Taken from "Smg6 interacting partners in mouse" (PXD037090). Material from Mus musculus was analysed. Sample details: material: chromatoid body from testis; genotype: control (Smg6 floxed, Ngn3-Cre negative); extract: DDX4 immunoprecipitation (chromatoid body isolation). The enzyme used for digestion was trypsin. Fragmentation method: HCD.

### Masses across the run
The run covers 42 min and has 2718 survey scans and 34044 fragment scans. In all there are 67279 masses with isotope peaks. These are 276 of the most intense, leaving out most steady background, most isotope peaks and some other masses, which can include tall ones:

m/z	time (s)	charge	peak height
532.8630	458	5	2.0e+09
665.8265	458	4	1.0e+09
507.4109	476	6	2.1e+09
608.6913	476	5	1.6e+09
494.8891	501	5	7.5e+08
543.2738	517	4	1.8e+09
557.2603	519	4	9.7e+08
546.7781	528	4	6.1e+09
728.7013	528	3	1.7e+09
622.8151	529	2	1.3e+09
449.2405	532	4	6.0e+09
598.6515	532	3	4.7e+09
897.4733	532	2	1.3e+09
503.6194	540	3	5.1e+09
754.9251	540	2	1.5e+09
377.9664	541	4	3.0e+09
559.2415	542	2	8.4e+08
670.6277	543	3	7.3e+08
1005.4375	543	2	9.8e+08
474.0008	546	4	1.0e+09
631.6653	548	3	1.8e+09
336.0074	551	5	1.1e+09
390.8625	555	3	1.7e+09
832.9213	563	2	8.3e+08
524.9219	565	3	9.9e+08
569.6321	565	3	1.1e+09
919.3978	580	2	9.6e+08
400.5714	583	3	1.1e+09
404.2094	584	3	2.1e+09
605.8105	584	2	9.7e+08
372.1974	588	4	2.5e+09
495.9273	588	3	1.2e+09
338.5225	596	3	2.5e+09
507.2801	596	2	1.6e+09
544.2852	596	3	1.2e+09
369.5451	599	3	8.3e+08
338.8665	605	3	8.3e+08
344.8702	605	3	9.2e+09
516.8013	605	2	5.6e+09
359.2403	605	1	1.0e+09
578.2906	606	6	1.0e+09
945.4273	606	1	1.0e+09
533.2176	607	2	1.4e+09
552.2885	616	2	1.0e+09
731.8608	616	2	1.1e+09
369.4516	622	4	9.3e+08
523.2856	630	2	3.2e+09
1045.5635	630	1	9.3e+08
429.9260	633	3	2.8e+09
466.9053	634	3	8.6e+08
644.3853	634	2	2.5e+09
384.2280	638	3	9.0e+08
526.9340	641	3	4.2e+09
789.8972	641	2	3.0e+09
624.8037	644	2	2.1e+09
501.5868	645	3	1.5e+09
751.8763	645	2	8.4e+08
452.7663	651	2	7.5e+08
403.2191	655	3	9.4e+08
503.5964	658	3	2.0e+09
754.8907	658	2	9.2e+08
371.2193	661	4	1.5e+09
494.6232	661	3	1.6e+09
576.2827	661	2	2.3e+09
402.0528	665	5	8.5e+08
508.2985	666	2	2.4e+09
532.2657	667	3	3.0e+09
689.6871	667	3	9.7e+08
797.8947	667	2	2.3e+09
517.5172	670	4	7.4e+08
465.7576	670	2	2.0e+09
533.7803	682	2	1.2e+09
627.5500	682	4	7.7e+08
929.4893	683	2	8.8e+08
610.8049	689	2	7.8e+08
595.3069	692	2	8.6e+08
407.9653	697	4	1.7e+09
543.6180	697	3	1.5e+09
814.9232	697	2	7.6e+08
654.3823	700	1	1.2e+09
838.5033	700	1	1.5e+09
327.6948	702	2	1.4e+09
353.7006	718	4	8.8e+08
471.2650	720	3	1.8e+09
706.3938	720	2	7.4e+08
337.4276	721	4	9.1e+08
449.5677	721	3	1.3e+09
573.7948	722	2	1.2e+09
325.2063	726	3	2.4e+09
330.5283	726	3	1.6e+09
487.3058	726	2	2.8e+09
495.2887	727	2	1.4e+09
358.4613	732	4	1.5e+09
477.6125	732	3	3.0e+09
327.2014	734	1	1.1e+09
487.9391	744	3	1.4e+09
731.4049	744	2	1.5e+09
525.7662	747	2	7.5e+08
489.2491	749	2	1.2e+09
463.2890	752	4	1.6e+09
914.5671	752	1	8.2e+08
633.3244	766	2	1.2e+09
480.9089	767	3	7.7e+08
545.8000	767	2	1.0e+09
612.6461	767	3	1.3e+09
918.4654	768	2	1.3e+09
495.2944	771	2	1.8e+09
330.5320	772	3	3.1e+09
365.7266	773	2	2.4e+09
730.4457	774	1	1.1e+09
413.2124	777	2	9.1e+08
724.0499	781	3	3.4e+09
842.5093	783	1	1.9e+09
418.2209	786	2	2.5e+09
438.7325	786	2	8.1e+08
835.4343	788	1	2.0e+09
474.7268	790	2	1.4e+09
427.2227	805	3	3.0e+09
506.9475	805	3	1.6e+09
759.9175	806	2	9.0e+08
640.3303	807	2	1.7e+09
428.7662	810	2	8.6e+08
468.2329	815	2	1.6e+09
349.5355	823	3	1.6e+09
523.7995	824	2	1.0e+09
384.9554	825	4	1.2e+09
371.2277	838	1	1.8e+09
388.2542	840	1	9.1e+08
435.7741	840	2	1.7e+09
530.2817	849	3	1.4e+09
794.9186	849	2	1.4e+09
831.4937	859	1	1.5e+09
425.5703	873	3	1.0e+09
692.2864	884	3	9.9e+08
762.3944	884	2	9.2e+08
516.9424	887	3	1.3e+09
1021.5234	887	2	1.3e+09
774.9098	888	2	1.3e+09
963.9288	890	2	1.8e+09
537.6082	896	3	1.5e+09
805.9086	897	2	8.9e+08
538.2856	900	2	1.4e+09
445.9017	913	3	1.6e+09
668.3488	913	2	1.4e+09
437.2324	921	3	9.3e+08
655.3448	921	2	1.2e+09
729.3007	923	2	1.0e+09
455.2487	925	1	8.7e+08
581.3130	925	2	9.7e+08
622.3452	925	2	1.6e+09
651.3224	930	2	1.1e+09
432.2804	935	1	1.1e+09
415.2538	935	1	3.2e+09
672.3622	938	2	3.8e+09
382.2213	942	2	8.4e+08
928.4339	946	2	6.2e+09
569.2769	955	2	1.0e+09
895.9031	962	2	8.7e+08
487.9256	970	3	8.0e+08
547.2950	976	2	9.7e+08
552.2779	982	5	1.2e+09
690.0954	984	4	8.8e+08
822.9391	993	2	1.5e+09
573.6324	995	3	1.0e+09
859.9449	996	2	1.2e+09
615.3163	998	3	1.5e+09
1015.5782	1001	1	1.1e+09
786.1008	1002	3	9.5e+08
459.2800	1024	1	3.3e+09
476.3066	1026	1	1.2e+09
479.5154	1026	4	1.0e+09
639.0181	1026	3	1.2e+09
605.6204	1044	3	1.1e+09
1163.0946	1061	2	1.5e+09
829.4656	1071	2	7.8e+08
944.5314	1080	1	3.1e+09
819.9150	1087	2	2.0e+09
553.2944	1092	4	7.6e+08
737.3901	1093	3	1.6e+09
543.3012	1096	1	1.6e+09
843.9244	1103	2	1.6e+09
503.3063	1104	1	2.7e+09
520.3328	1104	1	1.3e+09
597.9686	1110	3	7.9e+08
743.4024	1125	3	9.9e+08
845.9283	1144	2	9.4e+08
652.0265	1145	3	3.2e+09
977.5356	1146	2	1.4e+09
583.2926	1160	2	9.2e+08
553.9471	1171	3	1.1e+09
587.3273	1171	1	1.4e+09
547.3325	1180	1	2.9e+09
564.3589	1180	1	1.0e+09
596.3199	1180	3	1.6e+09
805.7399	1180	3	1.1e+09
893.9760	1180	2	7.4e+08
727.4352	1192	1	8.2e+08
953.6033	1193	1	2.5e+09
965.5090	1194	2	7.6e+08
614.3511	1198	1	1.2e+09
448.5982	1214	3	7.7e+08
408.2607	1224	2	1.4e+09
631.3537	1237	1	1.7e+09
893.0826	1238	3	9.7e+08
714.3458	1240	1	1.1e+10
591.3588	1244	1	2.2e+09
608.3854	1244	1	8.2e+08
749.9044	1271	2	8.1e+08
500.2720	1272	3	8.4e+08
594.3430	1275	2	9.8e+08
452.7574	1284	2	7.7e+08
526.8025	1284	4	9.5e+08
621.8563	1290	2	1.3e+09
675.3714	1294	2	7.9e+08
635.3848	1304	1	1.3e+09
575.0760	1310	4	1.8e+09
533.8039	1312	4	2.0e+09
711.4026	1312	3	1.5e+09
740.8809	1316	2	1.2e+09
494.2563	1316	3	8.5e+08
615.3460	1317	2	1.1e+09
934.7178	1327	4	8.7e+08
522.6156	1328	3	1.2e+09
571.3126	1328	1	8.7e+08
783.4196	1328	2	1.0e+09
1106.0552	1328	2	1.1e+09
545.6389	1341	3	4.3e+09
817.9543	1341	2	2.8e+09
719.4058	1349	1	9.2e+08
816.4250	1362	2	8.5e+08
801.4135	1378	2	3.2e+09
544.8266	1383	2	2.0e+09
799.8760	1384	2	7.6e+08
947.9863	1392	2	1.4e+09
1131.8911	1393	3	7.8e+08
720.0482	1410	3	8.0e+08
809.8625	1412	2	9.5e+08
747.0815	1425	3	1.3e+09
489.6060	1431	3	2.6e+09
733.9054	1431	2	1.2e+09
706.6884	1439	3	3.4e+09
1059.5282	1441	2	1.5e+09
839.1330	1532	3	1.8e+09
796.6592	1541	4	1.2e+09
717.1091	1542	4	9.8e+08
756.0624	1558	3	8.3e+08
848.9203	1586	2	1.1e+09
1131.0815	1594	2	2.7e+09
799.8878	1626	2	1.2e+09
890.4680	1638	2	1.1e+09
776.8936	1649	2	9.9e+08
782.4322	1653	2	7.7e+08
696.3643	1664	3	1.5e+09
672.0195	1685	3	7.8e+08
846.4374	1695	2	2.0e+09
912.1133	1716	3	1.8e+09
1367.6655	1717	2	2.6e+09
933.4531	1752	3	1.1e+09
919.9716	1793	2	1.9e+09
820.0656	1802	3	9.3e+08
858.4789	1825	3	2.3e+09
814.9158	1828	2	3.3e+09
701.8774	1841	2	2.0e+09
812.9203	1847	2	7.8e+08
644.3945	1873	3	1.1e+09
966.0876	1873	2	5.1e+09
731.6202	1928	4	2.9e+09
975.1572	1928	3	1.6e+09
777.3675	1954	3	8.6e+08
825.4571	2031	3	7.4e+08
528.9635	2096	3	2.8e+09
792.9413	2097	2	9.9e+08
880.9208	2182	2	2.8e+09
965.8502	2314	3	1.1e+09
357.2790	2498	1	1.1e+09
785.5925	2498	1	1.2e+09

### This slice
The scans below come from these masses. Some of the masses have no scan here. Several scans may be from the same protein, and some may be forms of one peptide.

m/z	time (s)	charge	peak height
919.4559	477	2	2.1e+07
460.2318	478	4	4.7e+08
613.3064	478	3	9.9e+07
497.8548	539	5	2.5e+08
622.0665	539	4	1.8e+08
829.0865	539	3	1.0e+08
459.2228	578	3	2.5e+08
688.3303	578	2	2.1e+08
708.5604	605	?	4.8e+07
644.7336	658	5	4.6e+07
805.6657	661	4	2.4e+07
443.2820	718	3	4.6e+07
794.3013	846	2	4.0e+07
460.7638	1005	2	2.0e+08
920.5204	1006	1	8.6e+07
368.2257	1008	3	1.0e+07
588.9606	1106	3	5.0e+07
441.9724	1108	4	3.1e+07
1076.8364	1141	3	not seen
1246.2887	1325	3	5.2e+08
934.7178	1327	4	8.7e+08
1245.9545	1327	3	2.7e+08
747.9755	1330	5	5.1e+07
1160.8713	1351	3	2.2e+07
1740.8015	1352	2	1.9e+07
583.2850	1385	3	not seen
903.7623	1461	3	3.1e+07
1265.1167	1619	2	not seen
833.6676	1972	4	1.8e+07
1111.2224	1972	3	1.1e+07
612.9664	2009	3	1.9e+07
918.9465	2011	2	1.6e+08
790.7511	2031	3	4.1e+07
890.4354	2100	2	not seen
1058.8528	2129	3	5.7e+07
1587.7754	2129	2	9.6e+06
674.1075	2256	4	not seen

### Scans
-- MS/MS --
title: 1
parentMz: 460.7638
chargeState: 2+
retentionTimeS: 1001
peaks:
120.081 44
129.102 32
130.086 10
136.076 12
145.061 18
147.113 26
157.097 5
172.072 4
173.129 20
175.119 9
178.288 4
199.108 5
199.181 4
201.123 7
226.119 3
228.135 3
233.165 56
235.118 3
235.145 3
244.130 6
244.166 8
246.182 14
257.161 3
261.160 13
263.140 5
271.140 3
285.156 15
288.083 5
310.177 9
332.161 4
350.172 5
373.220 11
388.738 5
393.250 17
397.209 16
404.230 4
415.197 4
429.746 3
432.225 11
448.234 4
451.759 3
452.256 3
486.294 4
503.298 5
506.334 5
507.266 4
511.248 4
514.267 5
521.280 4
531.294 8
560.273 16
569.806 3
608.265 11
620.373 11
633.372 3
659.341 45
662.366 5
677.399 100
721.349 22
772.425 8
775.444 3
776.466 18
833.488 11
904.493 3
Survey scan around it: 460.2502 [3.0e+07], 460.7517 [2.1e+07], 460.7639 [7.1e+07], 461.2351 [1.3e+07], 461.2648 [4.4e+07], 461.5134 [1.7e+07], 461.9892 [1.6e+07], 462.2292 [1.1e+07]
Peptide call: SGVGNIFVK
Confidence: 99%
Runners-up: none in contention
Source protein: Polyadenylate-binding protein (Pabpc6, Q9D4E6)
Peak annotations:
120.081 immonium F
129.102 y1-H2O
130.086 y1-NH3
145.061 b2
147.113 y1
157.097 internal GV
172.072 internal GN
226.119 b3-H2O
228.135 internal NI
233.165 internal IF-CO
244.130 b3
246.182 y2
261.160 internal IF
271.140 internal VGN
285.156 internal GNI
388.738 y7++
393.250 y3
415.197 b5
432.225 internal GNIF
451.759 precursor-H2O++
452.256 precursor-NH3++
506.334 y4
511.248 b6-NH3
620.373 y5
677.399 y6
776.466 y7
833.488 y8

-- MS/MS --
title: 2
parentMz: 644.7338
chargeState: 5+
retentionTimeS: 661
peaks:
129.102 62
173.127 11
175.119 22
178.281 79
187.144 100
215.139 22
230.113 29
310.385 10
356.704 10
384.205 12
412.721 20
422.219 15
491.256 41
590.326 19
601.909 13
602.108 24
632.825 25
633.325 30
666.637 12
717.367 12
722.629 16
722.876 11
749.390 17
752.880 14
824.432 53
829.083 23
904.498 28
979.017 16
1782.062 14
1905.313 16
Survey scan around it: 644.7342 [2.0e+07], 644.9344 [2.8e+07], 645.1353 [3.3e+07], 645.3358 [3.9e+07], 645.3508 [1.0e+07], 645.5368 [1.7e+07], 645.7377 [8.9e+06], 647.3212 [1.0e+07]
Peptide call: TITQYKYTAGVRNPPQHPNTQPHVSTQR
Confidence: 90%
Runners-up: none in contention
Source protein: Polyadenylate-binding protein (Pabpc6, Q9D4E6)
Peak annotations:
175.119 y1
187.144 a2
215.139 b2
230.113 internal TQ
412.721 y7++
422.219 y11+++
491.256 y4
590.326 y5
601.909 y26^5
602.108 y26^5 iso1
632.825 y11++
633.325 y11++ iso1
717.367 y19+++
824.432 y7
829.083 y22+++

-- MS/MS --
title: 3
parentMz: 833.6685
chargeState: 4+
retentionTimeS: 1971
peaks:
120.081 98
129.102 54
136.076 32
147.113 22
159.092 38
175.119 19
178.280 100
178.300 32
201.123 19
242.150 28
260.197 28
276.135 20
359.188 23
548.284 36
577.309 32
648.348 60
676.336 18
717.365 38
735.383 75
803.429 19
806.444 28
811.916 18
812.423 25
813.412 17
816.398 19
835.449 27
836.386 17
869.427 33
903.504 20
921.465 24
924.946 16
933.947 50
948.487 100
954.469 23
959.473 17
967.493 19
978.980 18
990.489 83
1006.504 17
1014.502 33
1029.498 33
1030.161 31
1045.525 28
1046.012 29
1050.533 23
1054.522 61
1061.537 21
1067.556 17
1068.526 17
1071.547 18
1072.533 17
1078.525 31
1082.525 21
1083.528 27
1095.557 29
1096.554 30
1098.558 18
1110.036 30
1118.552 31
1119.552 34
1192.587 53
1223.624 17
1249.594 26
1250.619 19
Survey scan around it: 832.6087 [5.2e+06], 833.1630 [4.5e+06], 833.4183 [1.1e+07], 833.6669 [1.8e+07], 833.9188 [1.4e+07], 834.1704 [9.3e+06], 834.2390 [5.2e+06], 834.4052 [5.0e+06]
Peptide call: RSLGYASVNFQQLEDAERALDTMNFDVIK via the M+1 peak
Confidence: 99%
Runners-up: none in contention
Source protein: Polyadenylate-binding protein (Pabpc6, Q9D4E6)
Peak annotations:
120.081 immonium F
129.102 y1-H2O
136.076 immonium Y
147.113 y1
201.123 internal SL
242.150 internal QL
260.197 y2
276.135 internal FQ
359.188 b7-H2O++
548.284 b10++
577.309 b5
648.348 b6
676.336 b12++
717.365 b7-H2O
735.383 b7
811.916 y14++
812.423 y14++ iso1
869.427 y15++
924.946 y16-H2O++
933.947 y16++
948.487 b9
967.493 y8
990.489 y17++
1045.525 y18-H2O++
1046.012 y18-NH3++
1054.522 y18++
1068.526 b19++
1078.525 b10-NH3
1082.525 y9
1083.528 y9 iso1
1095.557 b10
1096.554 b10 iso1
1110.036 y19-NH3++
1118.552 y19++
1223.624 b11

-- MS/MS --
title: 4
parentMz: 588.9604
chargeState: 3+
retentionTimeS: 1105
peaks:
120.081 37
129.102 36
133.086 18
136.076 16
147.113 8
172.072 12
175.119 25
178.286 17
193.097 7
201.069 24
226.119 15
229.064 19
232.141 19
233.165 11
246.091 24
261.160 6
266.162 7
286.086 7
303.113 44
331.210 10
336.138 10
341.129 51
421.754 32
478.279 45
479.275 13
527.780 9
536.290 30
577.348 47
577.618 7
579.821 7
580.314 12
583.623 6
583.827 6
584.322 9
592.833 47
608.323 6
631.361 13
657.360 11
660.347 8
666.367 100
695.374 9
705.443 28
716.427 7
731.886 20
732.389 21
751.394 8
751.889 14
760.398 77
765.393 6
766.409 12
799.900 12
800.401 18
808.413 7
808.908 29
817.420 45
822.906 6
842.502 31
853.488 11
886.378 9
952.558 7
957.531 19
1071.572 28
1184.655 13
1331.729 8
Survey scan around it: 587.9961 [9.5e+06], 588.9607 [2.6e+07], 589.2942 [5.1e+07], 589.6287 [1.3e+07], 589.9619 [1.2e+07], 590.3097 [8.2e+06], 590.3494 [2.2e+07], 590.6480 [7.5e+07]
Peptide call: MNGMFLNDHKVFVGR
Confidence: 99%
Runners-up: none in contention
Source protein: Polyadenylate-binding protein (Pabpc6, Q9D4E6)
Peak annotations:
120.081 immonium F
172.072 internal NG
175.119 y1
229.064 b2-NH3
232.141 y2
233.165 internal FL-CO
246.091 b2
261.160 internal FL
266.162 internal HK
286.086 b3-NH3
303.113 b3
331.210 y3
336.138 internal GMF
421.754 y7++
478.279 y4
527.780 y9-NH3++
536.290 y9++
577.348 y5
583.827 y10-H2O++
584.322 y10-NH3++
592.833 y10++
657.360 y11-H2O++
666.367 y11++
705.443 y6
731.886 y12++
732.389 y12++ iso1
751.394 y13-H2O++
751.889 y13-NH3++
760.398 y13++
808.413 y14-H2O++
808.908 y14-NH3++
817.420 y14++
842.502 y7
957.531 y8
1071.572 y9
1184.655 y10
1331.729 y11

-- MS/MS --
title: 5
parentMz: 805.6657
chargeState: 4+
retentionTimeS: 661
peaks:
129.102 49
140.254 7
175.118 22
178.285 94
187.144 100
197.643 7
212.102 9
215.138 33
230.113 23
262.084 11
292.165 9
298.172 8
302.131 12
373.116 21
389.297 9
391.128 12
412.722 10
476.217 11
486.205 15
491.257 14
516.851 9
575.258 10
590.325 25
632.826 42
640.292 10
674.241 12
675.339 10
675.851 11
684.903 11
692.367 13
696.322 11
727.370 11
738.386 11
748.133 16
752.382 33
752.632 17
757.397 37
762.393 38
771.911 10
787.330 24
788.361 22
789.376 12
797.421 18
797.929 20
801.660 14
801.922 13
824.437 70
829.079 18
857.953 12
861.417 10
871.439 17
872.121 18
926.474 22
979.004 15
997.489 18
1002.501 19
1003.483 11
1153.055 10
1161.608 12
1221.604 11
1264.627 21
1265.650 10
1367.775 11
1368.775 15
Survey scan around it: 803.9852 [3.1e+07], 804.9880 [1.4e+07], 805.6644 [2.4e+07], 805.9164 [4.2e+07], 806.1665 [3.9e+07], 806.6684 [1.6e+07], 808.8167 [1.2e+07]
Same neutral mass as scan 2, in a different charge state and at about the same time. The peaks in common include scan 2's b2, y1, y4, y5, y7, y7++, y11++ and y22+++.
Peptide call: TITQYKYTAGVRNPPQHPNTQPHVSTQR
Confidence: 90%
Runners-up: none in contention
Source protein: Polyadenylate-binding protein (Pabpc6, Q9D4E6)
Peak annotations:
175.118 y1
187.144 a2
212.102 internal TAG-H2O
215.138 b2
230.113 internal TAG
298.172 b3-H2O
412.722 y7++
491.257 y4
590.325 y5
632.826 y11++
797.421 b14++
797.929 b14++ iso1
824.437 y7
829.079 y22+++
997.489 y17++
1002.501 y26+++
1161.608 y21++
1264.627 y11

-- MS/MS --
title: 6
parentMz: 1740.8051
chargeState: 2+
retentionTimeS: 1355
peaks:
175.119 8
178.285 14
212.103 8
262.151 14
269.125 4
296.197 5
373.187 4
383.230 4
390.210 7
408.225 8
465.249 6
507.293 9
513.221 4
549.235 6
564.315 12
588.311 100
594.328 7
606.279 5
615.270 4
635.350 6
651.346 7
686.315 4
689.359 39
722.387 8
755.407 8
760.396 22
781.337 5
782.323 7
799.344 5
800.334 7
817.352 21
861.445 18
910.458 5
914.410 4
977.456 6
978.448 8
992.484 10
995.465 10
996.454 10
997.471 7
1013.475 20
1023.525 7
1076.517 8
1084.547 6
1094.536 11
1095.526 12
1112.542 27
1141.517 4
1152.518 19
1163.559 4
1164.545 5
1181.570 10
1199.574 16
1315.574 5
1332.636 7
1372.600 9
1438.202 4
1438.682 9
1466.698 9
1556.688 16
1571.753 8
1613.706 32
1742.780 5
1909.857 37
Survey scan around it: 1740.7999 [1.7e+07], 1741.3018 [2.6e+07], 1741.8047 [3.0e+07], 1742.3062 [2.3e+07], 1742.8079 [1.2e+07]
Peptide call: MASTSAGPNPVVSPFQPAQGPSGYC(cam)MTATPTQSR
Confidence: 99%
Runners-up: none in contention
Source protein: Polyadenylate-binding protein (Pabpc6, Q9D4E6)
Peak annotations:
175.119 y1
212.103 internal PN
262.151 y2
269.125 internal GPN
296.197 internal PVV
373.187 y3-NH3
383.230 internal PVVS
390.210 y3
408.225 internal PNPV
507.293 internal PNPVV
549.235 b6
588.311 y5
594.328 internal PNPVVS
689.359 y6
760.396 y7
799.344 b9-H2O
817.352 b9
861.445 y8
914.410 b10
992.484 y9
995.465 b11-H2O
996.454 b11-NH3
1013.475 b11
1084.547 a12
1094.536 b12-H2O
1112.542 b12
1141.517 y21++
1152.518 y10
1181.570 b13-H2O
1199.574 b13
1315.574 y11
1332.636 y25++
1372.600 y12
1466.698 y28++
1556.688 y14
1571.753 b16
1613.706 y15
1909.857 y18

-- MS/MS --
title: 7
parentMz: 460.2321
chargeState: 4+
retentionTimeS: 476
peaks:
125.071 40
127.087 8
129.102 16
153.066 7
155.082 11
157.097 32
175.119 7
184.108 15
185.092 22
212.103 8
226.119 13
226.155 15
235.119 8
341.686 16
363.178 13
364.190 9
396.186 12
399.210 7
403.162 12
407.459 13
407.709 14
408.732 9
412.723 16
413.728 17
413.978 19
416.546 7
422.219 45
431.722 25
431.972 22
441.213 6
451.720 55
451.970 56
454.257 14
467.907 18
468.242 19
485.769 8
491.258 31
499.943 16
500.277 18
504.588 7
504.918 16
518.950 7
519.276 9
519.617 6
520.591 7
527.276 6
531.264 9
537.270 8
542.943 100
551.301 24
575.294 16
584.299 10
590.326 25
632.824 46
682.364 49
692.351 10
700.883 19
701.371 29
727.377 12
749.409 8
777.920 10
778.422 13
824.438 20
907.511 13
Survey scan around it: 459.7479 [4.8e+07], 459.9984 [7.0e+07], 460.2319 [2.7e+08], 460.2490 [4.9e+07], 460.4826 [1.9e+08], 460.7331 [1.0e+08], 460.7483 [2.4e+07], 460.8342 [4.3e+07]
Compared with scan 2, this peptide measures about 1381.73 Da lighter. The peaks in common include that scan's y1, y4, y5, y7, y7++, y11++ and y11+++.
Peptide call: NPPQHPNTQPHVSTQR
Confidence: 99%
Runners-up: none in contention
Source protein: Polyadenylate-binding protein (Pabpc6, Q9D4E6)
Peak annotations:
175.119 y1
184.108 a2
212.103 b2
363.178 internal PQH
407.459 y14++++
407.709 y14++++ iso1
412.723 y7++
422.219 y11+++
431.722 y15++++
431.972 y15++++ iso1
441.213 internal PNTQ
467.907 y12+++
468.242 y8-NH3++
491.258 y4
527.276 y9++
542.943 y14+++
575.294 y15+++
584.299 y10++
590.326 y5
632.824 y11++
692.351 y12-H2O++
824.438 y7

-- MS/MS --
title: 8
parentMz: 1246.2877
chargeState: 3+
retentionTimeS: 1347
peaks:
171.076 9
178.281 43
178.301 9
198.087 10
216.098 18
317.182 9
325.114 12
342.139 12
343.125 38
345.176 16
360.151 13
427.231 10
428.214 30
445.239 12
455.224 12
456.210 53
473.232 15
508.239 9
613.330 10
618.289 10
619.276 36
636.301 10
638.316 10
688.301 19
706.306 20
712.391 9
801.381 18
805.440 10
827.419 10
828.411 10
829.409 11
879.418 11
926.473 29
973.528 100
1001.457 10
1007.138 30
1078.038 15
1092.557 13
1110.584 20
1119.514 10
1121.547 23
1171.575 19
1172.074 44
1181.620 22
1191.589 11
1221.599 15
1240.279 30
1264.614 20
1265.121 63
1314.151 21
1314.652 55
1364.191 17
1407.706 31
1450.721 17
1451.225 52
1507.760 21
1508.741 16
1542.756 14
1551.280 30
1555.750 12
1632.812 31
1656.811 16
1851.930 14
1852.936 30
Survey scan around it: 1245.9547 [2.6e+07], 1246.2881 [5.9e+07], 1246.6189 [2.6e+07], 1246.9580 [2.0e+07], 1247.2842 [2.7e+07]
Peptide call: QSSGLYSLSSVVSVTSSSQPVTC(cam)N(deam)VAHPATNTKVDK
Confidence: 70%
Runners-up: QSSGLYSLSSVVSVTSSSQ(deam)PVTC(cam)NVAHPATNTKVDK - 25%
Positional isomers that this scan does not fully resolve.
Peak annotations (first sequence):
198.087 b2-H2O
216.098 b2
342.139 b4-H2O
343.125 b4-NH3
345.176 internal SSGL
360.151 b4
445.239 a5
455.224 b5-H2O
456.210 b5-NH3
473.232 b5
613.330 internal PATNTK
618.289 b6-H2O
619.276 b6-NH3
636.301 b6
706.306 b7-NH3
805.440 y7
973.528 y9
1078.038 y20++
1110.584 y10
1121.547 y21++
1172.074 y22++
1181.620 y11
1191.589 b12-NH3
1221.599 y23++
1240.279 precursor-H2O+++
1265.121 y24++
1314.652 y25++
1364.191 y26++
1407.706 y27++
1451.225 y28++
1507.760 y29++
1508.741 b30-NH3++
1542.756 y30-NH3++
1551.280 y30++
1555.750 y14
1632.812 y31++
1656.811 y15
1852.936 y17

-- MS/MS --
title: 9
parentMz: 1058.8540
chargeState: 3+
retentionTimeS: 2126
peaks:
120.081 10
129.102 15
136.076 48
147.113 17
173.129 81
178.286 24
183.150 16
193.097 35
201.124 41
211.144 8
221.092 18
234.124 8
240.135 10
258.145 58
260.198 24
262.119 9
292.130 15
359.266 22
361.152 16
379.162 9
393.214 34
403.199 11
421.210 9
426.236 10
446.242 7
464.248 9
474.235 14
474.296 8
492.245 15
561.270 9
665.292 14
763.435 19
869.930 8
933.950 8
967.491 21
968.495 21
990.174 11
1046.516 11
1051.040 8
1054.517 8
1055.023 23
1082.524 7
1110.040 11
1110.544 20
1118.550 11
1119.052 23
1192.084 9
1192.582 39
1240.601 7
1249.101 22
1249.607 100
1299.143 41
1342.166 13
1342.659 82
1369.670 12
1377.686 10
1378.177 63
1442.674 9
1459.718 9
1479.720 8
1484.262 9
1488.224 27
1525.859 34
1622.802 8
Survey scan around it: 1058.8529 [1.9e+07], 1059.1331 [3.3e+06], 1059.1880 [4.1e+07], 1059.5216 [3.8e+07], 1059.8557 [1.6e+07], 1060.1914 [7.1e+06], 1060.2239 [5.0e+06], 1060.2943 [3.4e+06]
Peptide call: SLGYASVNFQQLEDAERALDTMNFDVIK
Confidence: 99%
Runners-up: none in contention
Source protein: Polyadenylate-binding protein (Pabpc6, Q9D4E6)
Peak annotations:
120.081 immonium F
129.102 y1-H2O
136.076 immonium Y
147.113 y1
173.129 a2
193.097 internal GY-CO
201.124 b2
221.092 internal GY
234.124 internal NF-CO
240.135 b3-H2O
258.145 b3
260.198 y2
262.119 internal NF
292.130 internal GYA
359.266 y3
379.162 internal GYAS
393.214 a4
403.199 b4-H2O
421.210 b4
464.248 a5
474.235 b5-H2O
474.296 y4
492.245 b5
561.270 b6-H2O
933.950 y16++
967.491 y8
968.495 y8 iso1
1054.517 y18++
1082.524 y9
1110.040 y19-NH3++
1110.544 y19-NH3++ iso1
1118.550 y19++
1119.052 y19++ iso1
1192.084 y20++
1240.601 y21-NH3++
1249.101 y21++
1249.607 y11-NH3
1342.166 y23++
1377.686 y24++
1622.802 y14

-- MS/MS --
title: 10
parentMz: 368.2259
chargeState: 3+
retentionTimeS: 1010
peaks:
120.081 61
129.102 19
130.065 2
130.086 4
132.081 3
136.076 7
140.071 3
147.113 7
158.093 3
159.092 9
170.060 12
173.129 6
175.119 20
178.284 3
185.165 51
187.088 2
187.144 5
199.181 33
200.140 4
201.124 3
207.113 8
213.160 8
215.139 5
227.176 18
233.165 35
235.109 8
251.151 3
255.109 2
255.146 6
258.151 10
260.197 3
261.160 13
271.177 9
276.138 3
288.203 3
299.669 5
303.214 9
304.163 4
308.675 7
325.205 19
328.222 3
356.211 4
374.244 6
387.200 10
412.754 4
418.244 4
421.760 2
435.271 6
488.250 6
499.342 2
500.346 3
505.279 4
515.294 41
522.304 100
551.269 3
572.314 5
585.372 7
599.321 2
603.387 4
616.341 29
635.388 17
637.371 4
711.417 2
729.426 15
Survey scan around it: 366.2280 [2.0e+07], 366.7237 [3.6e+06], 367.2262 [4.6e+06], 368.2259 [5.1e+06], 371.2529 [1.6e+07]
Peptide call: FILLTPDRK
Confidence: 99%
Runners-up: none in contention
Source protein: CKLF-like MARVEL transmembrane domain-containing protein 2B (Cmtm2b, Q9DAC0)
Peak annotations:
120.081 immonium F
129.102 y1-H2O
130.086 y1-NH3
147.113 y1
233.165 a2
258.151 y4++
261.160 b2
299.669 y5-H2O++
303.214 y2
308.675 y5++
328.222 internal LLT
356.211 y6-H2O++
374.244 b3
412.754 y7-H2O++
418.244 y3
421.760 y7++
515.294 y4
599.321 y5-NH3
616.341 y5
711.417 y6-H2O
729.426 y6

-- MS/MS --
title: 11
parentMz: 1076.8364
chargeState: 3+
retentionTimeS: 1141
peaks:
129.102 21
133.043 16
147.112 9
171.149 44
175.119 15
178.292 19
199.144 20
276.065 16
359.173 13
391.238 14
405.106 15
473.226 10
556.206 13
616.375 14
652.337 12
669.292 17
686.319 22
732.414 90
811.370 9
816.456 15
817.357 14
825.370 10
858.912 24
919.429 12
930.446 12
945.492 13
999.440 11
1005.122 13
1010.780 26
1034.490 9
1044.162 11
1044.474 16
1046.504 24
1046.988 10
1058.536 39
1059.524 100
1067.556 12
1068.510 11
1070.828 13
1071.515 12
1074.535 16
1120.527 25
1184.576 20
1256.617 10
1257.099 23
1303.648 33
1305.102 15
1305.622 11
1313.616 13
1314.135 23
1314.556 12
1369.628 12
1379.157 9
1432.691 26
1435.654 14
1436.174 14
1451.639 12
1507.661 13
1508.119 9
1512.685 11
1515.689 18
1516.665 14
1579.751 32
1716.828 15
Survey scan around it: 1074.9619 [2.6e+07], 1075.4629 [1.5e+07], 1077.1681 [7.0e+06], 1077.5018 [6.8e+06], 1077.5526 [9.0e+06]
Peptide call: VVC(cam)DENGSKGYGFVHFETQEEAERAIEK
Confidence: 99%
Runners-up: none in contention
Source protein: Polyadenylate-binding protein (Pabpc6, Q9D4E6)
Peak annotations:
129.102 y1-H2O
133.043 immonium C(cam)
147.112 y1
171.149 a2
199.144 b2
359.173 b3
405.106 internal C(cam)DE
616.375 y5
652.337 y11++
816.456 y7
825.370 b15++
858.912 y14++
945.492 y8
1010.780 y26+++
1070.828 precursor-H2O+++
1074.535 y9
1120.527 y19++
1184.576 y20++
1256.617 y22++
1303.648 y11
1305.102 y23-NH3++
1313.616 y23++
1369.628 y24-NH3++
1432.691 y12
1435.654 y25++
1512.685 b14
1515.689 y26++
1579.751 y13
1716.828 y14

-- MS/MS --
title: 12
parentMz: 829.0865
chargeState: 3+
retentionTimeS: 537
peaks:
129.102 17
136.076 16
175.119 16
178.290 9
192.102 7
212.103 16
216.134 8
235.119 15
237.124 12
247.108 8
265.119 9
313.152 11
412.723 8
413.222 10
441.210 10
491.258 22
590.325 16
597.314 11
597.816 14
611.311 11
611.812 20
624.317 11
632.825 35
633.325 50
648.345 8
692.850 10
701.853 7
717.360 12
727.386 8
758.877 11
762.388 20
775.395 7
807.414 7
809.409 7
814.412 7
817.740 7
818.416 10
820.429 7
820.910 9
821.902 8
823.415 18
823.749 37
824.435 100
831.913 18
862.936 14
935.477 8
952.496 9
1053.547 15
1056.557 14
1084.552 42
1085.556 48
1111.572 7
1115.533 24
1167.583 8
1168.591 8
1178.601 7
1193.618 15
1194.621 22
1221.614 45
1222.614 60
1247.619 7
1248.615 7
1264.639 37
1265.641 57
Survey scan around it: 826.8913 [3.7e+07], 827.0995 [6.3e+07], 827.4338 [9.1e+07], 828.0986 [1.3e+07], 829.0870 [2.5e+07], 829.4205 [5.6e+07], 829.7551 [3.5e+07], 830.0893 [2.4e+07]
Compared with scan 7, this peptide measures about 647.34 Da heavier. The peaks in common include that scan's y1, y4, y5, y7, y7++ and y11++.
Peptide call: YTAGVRNPPQHPNTQPHVSTQR
Confidence: 99%
Runners-up: none in contention
Source protein: Polyadenylate-binding protein (Pabpc6, Q9D4E6)
Peak annotations:
136.076 immonium Y
175.119 y1
212.103 internal NP
235.119 internal HP
237.124 a2
247.108 b2-H2O
265.119 b2
313.152 internal PNT
412.723 y7++
441.210 internal PNTQ
491.258 y4
590.325 y5
611.311 b11++
632.825 y11++
633.325 y11++ iso1
648.345 b6
727.386 y6
762.388 b7
807.414 y7-NH3
823.415 precursor-NH3+++
823.749 precursor-NH3+++ iso1
824.435 y7
935.477 y8-NH3
952.496 y8
1053.547 y9
1056.557 a10
1084.552 b10
1085.556 b10 iso1
1167.583 y10
1168.591 y10 iso1
1193.618 a11
1194.621 a11 iso1
1221.614 b11
1222.614 b11 iso1
1247.619 y11-NH3
1248.615 y11-NH3 iso1
1264.639 y11

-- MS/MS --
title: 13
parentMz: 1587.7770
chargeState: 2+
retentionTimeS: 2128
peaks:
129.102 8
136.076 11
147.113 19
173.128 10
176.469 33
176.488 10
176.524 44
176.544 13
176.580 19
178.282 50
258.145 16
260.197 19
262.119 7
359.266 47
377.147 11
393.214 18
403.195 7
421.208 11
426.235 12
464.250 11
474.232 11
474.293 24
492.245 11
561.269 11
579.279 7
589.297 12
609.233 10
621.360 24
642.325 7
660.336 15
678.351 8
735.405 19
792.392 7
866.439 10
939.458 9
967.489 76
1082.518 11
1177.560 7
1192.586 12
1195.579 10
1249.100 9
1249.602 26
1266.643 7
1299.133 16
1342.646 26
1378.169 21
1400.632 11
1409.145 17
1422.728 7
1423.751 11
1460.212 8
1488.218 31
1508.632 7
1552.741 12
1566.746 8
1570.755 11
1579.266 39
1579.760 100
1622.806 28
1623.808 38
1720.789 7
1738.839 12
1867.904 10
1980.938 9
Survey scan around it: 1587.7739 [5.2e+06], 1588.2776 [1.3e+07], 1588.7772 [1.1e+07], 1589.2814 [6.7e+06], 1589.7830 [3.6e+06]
The same neutral mass as scan 9, in a different charge state and at about the same time. Shared peaks include that scan's y1, y2, y3, y4, y8, y9, y14 and y21++.
Peptide call: SLGYASVNFQQLEDAERALDTMNFDVIK
Confidence: 99%
Runners-up: none in contention
Source protein: Polyadenylate-binding protein (Pabpc6, Q9D4E6)
Peak annotations:
129.102 y1-H2O
136.076 immonium Y
147.113 y1
173.128 a2
258.145 b3
260.197 y2
262.119 internal NF
359.266 y3
377.147 internal NFD
393.214 a4
403.195 b4-H2O
421.208 b4
464.250 a5
474.232 b5-H2O
474.293 y4
492.245 b5
561.269 b6-H2O
579.279 b6
621.360 y5
660.336 b7-H2O
678.351 b7
735.405 y6
792.392 b8
866.439 y7
939.458 b9
967.489 y8
1082.518 y9
1177.560 b11-H2O
1195.579 b11
1249.100 y21++
1249.602 y11-NH3
1266.643 y11
1422.728 y12
1552.741 b14
1579.266 precursor-NH3++
1579.760 precursor-NH3++ iso1
1622.806 y14
1623.808 y14 iso1

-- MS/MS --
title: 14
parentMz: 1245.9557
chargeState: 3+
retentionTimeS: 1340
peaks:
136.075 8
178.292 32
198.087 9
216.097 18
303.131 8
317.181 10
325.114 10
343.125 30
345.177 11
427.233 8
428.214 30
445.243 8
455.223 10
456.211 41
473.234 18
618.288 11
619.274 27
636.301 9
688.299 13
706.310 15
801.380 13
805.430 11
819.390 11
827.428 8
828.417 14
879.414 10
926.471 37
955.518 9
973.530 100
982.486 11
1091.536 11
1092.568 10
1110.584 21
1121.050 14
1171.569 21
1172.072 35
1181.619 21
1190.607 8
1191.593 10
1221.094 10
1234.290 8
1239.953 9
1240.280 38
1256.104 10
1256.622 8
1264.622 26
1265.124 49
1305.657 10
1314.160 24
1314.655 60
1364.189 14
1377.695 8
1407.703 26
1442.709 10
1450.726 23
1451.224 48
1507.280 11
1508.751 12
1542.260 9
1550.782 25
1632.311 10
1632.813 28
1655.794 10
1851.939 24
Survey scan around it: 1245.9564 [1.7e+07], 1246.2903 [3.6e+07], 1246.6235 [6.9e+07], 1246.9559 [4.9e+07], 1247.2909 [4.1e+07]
Peptide call: QSSGLYSLSSVVSVTSSSQPVTC(cam)NVAHPATNTKVDK
Confidence: 90%
Runners-up: none in contention
Peak annotations:
136.075 immonium Y
198.087 b2-H2O
216.097 b2
303.131 b3
343.125 b4-NH3
345.177 internal SSGL
445.243 a5
455.223 b5-H2O
456.211 b5-NH3
473.234 b5
618.288 b6-H2O
619.274 b6-NH3
636.301 b6
706.310 b7-NH3
805.430 y7
819.390 b8-NH3
828.417 y15++
926.471 y17++
955.518 y9-H2O
973.530 y9
1091.536 b11-H2O
1092.568 y10-H2O
1110.584 y10
1121.050 y21++
1171.569 y22++
1172.072 y22++ iso1
1181.619 y11
1190.607 b12-H2O
1191.593 b12-NH3
1221.094 y23++
1239.953 precursor-H2O+++
1240.280 precursor-NH3+++
1256.104 y24-NH3++
1264.622 y24++
1265.124 y24++ iso1
1305.657 y25-NH3++
1314.160 y25++
1314.655 y25++ iso1
1377.695 b14-NH3
1450.726 y28++
1451.224 y28++ iso1
1507.280 y29++
1542.260 y30-NH3++
1550.782 y30++
1632.311 y31++
1632.813 y31++ iso1
1655.794 y15
1851.939 y17

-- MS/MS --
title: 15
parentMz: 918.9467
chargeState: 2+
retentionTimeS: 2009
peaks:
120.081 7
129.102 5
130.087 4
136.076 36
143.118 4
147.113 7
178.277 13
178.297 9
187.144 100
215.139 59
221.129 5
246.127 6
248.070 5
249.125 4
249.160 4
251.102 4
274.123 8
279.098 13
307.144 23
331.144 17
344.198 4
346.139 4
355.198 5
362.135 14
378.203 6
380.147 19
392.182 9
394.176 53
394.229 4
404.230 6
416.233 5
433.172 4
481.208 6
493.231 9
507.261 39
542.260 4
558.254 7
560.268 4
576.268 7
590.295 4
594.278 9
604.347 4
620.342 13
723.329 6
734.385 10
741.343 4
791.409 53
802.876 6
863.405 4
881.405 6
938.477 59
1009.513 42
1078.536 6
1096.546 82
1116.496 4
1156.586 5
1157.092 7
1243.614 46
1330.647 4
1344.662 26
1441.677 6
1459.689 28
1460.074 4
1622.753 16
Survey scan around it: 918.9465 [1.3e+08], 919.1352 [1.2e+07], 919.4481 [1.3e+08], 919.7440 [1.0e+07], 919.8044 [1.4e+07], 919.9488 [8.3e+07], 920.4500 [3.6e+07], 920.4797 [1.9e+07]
Peptide call: TLYDTFSAFGNILSC(cam)K
Confidence: 99%
Runners-up: none in contention
Source protein: Polyadenylate-binding protein (Pabpc6, Q9D4E6)
Peak annotations:
120.081 immonium F
129.102 y1-H2O
130.087 y1-NH3
136.076 immonium Y
147.113 y1
187.144 a2
215.139 b2
221.129 internal TF-CO
248.070 internal SC(cam)
249.125 internal TF
251.102 internal YD-CO
279.098 internal YD
307.144 y2
362.135 internal YDT-H2O
378.203 b3
380.147 internal YDT
392.182 internal LYD
394.176 y3
493.231 b4
507.261 y4
576.268 b5-H2O
594.278 b5
620.342 y5
723.329 b6-H2O
734.385 y6
741.343 b6
791.409 y7
802.876 y14-H2O++
881.405 b8-H2O
938.477 y8
1009.513 y9
1078.536 y10-H2O
1096.546 y10
1243.614 y11
1344.662 y12
1441.677 y13-H2O
1459.689 y13
1622.753 y14

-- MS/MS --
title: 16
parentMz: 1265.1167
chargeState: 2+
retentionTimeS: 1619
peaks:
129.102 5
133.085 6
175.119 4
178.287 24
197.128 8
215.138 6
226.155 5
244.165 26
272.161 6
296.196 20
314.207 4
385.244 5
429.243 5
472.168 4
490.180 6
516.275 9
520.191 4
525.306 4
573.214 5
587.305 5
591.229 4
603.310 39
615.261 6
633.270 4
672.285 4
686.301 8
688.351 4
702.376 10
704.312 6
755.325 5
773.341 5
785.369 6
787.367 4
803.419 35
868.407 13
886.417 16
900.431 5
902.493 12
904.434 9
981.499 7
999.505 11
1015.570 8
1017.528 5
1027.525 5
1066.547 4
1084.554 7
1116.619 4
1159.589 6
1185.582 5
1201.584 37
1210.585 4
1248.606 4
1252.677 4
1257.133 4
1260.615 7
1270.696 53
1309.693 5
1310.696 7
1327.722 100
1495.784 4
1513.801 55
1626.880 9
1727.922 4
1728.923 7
Peptide call: LDSSDPLKLN(deam)DPFQPFPGNDSPK
Confidence: 35%
Runners-up: PSSWAASRGSSIPETTWNARNPR via the M+1 peak - 20%; LDSSDPLKLNDPFQPFPGNDSPK via the M+1 peak - 10%
Source protein: Epidermal growth factor receptor substrate 15 (Eps15, P42567), if the peptide is right
Peak annotations (first sequence):
129.102 y1-H2O
226.155 y2-H2O
244.165 y2
615.261 b6
1066.547 b10-H2O
1084.554 b10

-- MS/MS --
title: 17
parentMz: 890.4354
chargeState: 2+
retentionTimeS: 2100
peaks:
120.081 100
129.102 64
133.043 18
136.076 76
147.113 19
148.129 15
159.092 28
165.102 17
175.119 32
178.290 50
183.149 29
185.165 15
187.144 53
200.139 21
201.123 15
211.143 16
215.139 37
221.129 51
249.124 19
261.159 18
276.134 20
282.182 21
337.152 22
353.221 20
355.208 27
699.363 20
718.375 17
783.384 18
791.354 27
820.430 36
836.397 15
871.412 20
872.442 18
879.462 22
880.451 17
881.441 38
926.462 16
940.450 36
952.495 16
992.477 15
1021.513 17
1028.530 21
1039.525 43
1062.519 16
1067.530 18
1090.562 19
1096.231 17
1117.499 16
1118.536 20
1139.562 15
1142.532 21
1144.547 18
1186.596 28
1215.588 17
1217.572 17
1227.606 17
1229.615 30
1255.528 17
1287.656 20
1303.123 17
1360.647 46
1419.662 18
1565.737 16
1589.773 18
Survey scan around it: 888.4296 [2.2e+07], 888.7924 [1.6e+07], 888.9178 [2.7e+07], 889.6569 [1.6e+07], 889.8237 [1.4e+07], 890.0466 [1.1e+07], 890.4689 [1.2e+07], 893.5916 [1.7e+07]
Compared with scan 15, the neutral mass is about 57.02 Da lighter. Shared peaks include scan 15's b2 and y1. Shifted by that mass: scan 15's y3 to 337.152, y9 to 952.495, y10 to 1039.525, y11 to 1186.596, y12 to 1287.656.
Peptide call: TLYDTFSAFGNILSCK
Confidence: 99%
Runners-up: none in contention
Source protein: Polyadenylate-binding protein (Pabpc6, Q9D4E6)
Peak annotations:
120.081 immonium F
129.102 y1-H2O
136.076 immonium Y
147.113 y1
187.144 a2
215.139 b2
276.134 internal AFG
337.152 y3
783.384 y14++
952.495 y9
1021.513 y10-H2O
1039.525 y10
1186.596 y11
1287.656 y12
1565.737 y14

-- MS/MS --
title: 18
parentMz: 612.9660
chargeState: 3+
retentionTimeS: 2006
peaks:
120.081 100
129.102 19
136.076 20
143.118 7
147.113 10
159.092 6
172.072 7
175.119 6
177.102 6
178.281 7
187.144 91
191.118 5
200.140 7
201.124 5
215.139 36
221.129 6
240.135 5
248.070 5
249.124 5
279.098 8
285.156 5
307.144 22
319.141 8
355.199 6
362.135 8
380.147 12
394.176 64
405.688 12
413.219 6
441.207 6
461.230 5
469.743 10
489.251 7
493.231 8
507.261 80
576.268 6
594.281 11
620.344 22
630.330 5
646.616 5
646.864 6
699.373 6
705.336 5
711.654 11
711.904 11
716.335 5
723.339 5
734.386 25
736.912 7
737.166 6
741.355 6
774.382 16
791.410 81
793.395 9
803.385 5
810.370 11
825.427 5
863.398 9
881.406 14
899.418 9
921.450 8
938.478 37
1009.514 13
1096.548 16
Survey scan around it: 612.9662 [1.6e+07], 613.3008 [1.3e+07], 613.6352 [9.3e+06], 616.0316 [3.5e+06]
The same neutral mass as scan 15, at another charge and at about the same time. Recurring here: that scan's y3, y4, y5, y6, y7, y8, y9 and y10.
Peptide call: TLYDTFSAFGNILSC(cam)K
Confidence: 99%
Runners-up: none in contention
Source protein: Polyadenylate-binding protein (Pabpc6, Q9D4E6)
Peak annotations:
120.081 immonium F
129.102 y1-H2O
136.076 immonium Y
147.113 y1
172.072 internal GN
187.144 a2
201.124 internal LS
215.139 b2
221.129 internal TF-CO
248.070 internal SC(cam)
249.124 internal TF
279.098 internal YD
285.156 internal GNI
307.144 y2
319.141 internal FGN
362.135 internal YDT-H2O
380.147 internal YDT
394.176 y3
461.230 y8-NH3++
469.743 y8++
489.251 y4-H2O
493.231 b4
507.261 y4
576.268 b5-H2O
594.281 b5
620.344 y5
723.339 b6-H2O
734.386 y6
774.382 y7-NH3
791.410 y7
810.370 b7-H2O
881.406 b8-H2O
899.418 b8
921.450 y8-NH3
938.478 y8
1009.514 y9
1096.548 y10

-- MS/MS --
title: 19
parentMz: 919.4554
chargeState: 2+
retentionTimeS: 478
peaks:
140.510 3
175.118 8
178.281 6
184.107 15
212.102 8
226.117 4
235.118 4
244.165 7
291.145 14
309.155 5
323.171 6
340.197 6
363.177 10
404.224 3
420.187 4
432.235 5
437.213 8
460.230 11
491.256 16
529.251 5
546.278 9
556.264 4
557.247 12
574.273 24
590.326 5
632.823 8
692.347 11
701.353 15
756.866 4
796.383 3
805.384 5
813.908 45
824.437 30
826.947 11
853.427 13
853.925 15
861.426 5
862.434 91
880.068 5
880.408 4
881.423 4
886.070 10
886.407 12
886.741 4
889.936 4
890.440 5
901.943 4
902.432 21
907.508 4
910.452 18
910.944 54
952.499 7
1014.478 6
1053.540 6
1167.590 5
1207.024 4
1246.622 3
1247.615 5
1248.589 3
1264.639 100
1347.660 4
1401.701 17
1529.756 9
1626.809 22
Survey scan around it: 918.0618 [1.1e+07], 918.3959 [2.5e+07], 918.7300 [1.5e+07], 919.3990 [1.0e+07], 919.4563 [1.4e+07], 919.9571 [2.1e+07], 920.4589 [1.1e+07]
Same neutral mass as scan 7, in a different charge state and at about the same time. Shared peaks include scan 7's b2, y1, y4, y5, y7 and y11++.
Peptide call: NPPQHPNTQPHVSTQR
Confidence: 99%
Runners-up: none in contention
Source protein: Polyadenylate-binding protein (Pabpc6, Q9D4E6)
Peak annotations:
175.118 y1
184.107 a2
212.102 b2
226.117 internal PQ
235.118 internal HP
291.145 b3-H2O
309.155 b3
323.171 internal PPQ
363.177 internal PQH
404.224 y3
420.187 b4-NH3
437.213 b4
460.230 internal PPQH
491.256 y4
546.278 a5
556.264 b10++
557.247 b5-NH3
574.273 b5
590.326 y5
632.823 y11++
692.347 y12-H2O++
701.353 y12++
756.866 y13-NH3++
813.908 y14++
824.437 y7
853.427 y15-H2O++
853.925 y15-NH3++
862.434 y15++
886.407 b8
910.452 precursor-H2O++
910.944 precursor-NH3++
952.499 y8
1014.478 b9
1053.540 y9
1167.590 y10
1246.622 y11-H2O
1247.615 y11-NH3
1248.589 b11
1264.639 y11
1347.660 b12
1401.701 y12
1529.756 y13
1626.809 y14

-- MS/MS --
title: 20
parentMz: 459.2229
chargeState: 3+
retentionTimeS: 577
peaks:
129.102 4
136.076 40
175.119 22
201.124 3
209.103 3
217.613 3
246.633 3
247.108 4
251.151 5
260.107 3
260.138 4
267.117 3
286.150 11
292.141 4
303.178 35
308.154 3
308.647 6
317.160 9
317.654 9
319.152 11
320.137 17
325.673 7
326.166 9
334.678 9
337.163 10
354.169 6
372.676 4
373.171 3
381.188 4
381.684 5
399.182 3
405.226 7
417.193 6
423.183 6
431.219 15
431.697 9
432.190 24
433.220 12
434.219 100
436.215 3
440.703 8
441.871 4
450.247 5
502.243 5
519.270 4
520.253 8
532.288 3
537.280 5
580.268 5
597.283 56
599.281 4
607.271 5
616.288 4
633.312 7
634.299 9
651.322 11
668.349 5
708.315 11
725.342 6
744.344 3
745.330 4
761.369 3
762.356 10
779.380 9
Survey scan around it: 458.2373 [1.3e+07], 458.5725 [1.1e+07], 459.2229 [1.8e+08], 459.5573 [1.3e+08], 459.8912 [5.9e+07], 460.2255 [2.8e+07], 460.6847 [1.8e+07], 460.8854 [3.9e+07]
Peptide call: QAHLSNQYMQR
Confidence: 99%
Runners-up: none in contention
Source protein: Polyadenylate-binding protein (Pabpc6, Q9D4E6)
Peak annotations:
136.076 immonium Y
175.119 y1
201.124 internal LS
209.103 y3-NH3++
217.613 y3++
251.151 internal HL
260.107 internal MQ
260.138 b5-H2O++
286.150 y2-NH3
303.178 y2
317.160 b6-H2O++
317.654 b6-NH3++
319.152 b3-H2O
320.137 b3-NH3
326.166 b6++
337.163 b3
381.188 b7-H2O++
381.684 b7-NH3++
417.193 y3-NH3
433.220 b4-NH3
434.219 y3
450.247 b4
519.270 b5-H2O
520.253 y8++
537.280 b5
580.268 y9-NH3++
597.283 y4
633.312 b6-H2O
634.299 b6-NH3
651.322 b6
708.315 y5-NH3
725.342 y5
761.369 b7-H2O
762.356 b7-NH3
779.380 b7

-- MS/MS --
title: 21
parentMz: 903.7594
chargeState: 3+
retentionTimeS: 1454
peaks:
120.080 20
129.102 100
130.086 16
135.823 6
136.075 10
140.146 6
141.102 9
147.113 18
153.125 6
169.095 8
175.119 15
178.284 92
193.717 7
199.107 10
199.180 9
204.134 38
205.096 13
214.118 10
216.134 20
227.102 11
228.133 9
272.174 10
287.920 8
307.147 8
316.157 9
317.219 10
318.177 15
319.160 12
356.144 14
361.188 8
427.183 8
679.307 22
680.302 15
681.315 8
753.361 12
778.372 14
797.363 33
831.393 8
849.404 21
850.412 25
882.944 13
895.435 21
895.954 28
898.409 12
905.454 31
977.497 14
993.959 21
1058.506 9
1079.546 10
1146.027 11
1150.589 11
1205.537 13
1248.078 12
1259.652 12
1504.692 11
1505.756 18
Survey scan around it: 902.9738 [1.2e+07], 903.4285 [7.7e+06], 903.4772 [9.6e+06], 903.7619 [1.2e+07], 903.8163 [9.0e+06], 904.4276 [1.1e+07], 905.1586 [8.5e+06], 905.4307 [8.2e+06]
Peptide call: SKGFGFVC(cam)FSSPEEATKAVTEMN(deam)GK
Confidence: 45%
Runners-up: none in contention
Source protein: Polyadenylate-binding protein (Pabpc6, Q9D4E6), if the peptide is right
Peak annotations:
120.080 immonium F
129.102 y1-H2O
130.086 y1-NH3
147.113 y1
199.107 b2-NH3
204.134 y2
216.134 b2
319.160 y3
356.144 internal PEE
427.183 internal PEEA
680.302 y6
753.361 y14++
831.393 y16-H2O++
850.412 y8
993.959 y18++
1079.546 y10
1150.589 y11

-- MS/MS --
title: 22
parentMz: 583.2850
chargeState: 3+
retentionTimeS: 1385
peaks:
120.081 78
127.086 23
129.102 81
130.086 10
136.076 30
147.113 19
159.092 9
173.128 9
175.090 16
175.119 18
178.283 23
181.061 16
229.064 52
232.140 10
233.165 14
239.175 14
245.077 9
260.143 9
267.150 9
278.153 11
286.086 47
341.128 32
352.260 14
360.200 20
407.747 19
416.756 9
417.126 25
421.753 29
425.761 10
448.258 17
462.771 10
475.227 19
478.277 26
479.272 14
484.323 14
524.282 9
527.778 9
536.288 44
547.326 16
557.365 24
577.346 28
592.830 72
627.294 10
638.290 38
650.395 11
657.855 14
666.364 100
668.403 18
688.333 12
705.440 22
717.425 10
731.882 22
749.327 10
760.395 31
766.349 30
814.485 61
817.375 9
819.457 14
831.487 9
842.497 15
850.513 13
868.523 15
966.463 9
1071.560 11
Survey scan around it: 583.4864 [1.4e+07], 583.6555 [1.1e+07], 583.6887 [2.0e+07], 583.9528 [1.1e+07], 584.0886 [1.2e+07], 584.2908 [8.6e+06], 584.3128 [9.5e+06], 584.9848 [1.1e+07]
Relative to scan 4, this peptide measures about 17.03 Da lighter. Shared peaks include scan 4's y7, y7++, y9, y9++, y10++, y11++, y12++ and y13++. Shifted by that mass: scan 4's b2 to 229.064, b3 to 286.086.
Peptide call: MN(-nh3)GMFLNDHKVFVGR
Confidence: 75%
Runners-up: none in contention
Source protein: Polyadenylate-binding protein (Pabpc6, Q9D4E6), if the peptide is right
Peak annotations:
120.081 immonium F
175.119 y1
229.064 b2
232.140 y2
286.086 b3
417.126 b4
421.753 y7++
478.277 y4
479.272 y8++
527.778 y9-NH3++
536.288 y9++
577.346 y5
592.830 y10++
657.855 y11-NH3++
666.364 y11++
705.440 y6
731.882 y12++
760.395 y13++
842.497 y7
1071.560 y9

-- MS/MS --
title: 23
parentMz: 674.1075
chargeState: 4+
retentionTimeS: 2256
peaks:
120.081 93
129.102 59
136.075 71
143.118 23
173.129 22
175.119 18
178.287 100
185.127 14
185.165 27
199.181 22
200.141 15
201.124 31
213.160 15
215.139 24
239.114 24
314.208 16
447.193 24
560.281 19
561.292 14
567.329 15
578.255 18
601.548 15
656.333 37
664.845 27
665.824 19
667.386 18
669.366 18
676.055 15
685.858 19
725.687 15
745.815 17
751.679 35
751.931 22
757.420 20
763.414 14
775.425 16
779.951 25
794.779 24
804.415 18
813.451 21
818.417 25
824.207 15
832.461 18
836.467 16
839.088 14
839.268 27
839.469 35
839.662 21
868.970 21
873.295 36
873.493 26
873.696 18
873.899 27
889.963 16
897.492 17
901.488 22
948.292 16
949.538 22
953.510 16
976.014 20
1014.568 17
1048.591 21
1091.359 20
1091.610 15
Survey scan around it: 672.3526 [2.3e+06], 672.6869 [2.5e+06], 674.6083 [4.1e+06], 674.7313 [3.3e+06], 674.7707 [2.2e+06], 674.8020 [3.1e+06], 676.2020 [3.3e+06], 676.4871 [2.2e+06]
Peptide call: no confident match

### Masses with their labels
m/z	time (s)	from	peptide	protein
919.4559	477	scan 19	NPPQHPNTQPHVSTQR	Pabpc6
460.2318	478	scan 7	NPPQHPNTQPHVSTQR	Pabpc6
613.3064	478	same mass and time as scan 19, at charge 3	NPPQHPNTQPHVSTQR	Pabpc6
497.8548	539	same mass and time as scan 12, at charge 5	YTAGVRNPPQHPNTQPHVSTQR	Pabpc6
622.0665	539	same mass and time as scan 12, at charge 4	YTAGVRNPPQHPNTQPHVSTQR	Pabpc6
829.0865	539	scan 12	YTAGVRNPPQHPNTQPHVSTQR	Pabpc6
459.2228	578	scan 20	QAHLSNQYMQR	Pabpc6
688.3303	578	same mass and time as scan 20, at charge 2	QAHLSNQYMQR	Pabpc6
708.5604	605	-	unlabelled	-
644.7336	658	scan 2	TITQYKYTAGVRNPPQHPNTQPHVSTQR	Pabpc6
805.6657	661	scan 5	TITQYKYTAGVRNPPQHPNTQPHVSTQR	Pabpc6
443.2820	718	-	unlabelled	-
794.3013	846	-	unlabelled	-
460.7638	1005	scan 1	SGVGNIFVK	Pabpc6
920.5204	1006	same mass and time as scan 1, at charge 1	SGVGNIFVK	Pabpc6
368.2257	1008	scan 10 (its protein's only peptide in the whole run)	FILLTPDRK	Cmtm2b (rests on one peptide)
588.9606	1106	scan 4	MNGMFLNDHKVFVGR	Pabpc6
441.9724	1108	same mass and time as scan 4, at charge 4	MNGMFLNDHKVFVGR	Pabpc6
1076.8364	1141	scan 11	VVC(cam)DENGSKGYGFVHFETQEEAERAIEK	Pabpc6
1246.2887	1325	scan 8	QSSGLYSLSSVVSVTSSSQPVTC(cam)N(deam)VAHPATNTKVDK (site uncertain)	-
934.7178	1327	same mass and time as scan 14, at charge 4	QSSGLYSLSSVVSVTSSSQPVTC(cam)NVAHPATNTKVDK	-
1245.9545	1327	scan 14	QSSGLYSLSSVVSVTSSSQPVTC(cam)NVAHPATNTKVDK	-
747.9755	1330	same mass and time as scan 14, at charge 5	QSSGLYSLSSVVSVTSSSQPVTC(cam)NVAHPATNTKVDK	-
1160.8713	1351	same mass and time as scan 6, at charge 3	MASTSAGPNPVVSPFQPAQGPSGYC(cam)MTATPTQSR	Pabpc6
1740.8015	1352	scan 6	MASTSAGPNPVVSPFQPAQGPSGYC(cam)MTATPTQSR	Pabpc6
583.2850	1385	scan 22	MN(-nh3)GMFLNDHKVFVGR (uncertain)	Pabpc6, if the peptide is right
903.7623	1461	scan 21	SKGFGFVC(cam)FSSPEEATKAVTEMN(deam)GK (only a guess)	Pabpc6, if the peptide is right
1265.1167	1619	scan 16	LDSSDPLKLN(deam)DPFQPFPGNDSPK (only a guess)	Eps15, if the peptide is right
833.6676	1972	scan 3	RSLGYASVNFQQLEDAERALDTMNFDVIK via the M+1 peak	Pabpc6
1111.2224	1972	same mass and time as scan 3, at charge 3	RSLGYASVNFQQLEDAERALDTMNFDVIK via the M+1 peak	Pabpc6
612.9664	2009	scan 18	TLYDTFSAFGNILSC(cam)K	Pabpc6
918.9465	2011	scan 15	TLYDTFSAFGNILSC(cam)K	Pabpc6
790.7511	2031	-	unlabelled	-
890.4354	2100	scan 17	TLYDTFSAFGNILSCK	Pabpc6
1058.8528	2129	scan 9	SLGYASVNFQQLEDAERALDTMNFDVIK	Pabpc6
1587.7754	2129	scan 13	SLGYASVNFQQLEDAERALDTMNFDVIK	Pabpc6
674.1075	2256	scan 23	unlabelled	-

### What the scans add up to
- Scans 1, 2, 3, 4, 5, 6, 7, 9, 11, 12, 13, 15, 17, 18, 19 and 20: 11 peptides of Polyadenylate-binding protein (Pabpc6, Q9D4E6). These scans cover residues 50-78, 96-104, 114-172, 385-429 and 514-541 of its 643 residues. Scans 21 and 22 may belong here too.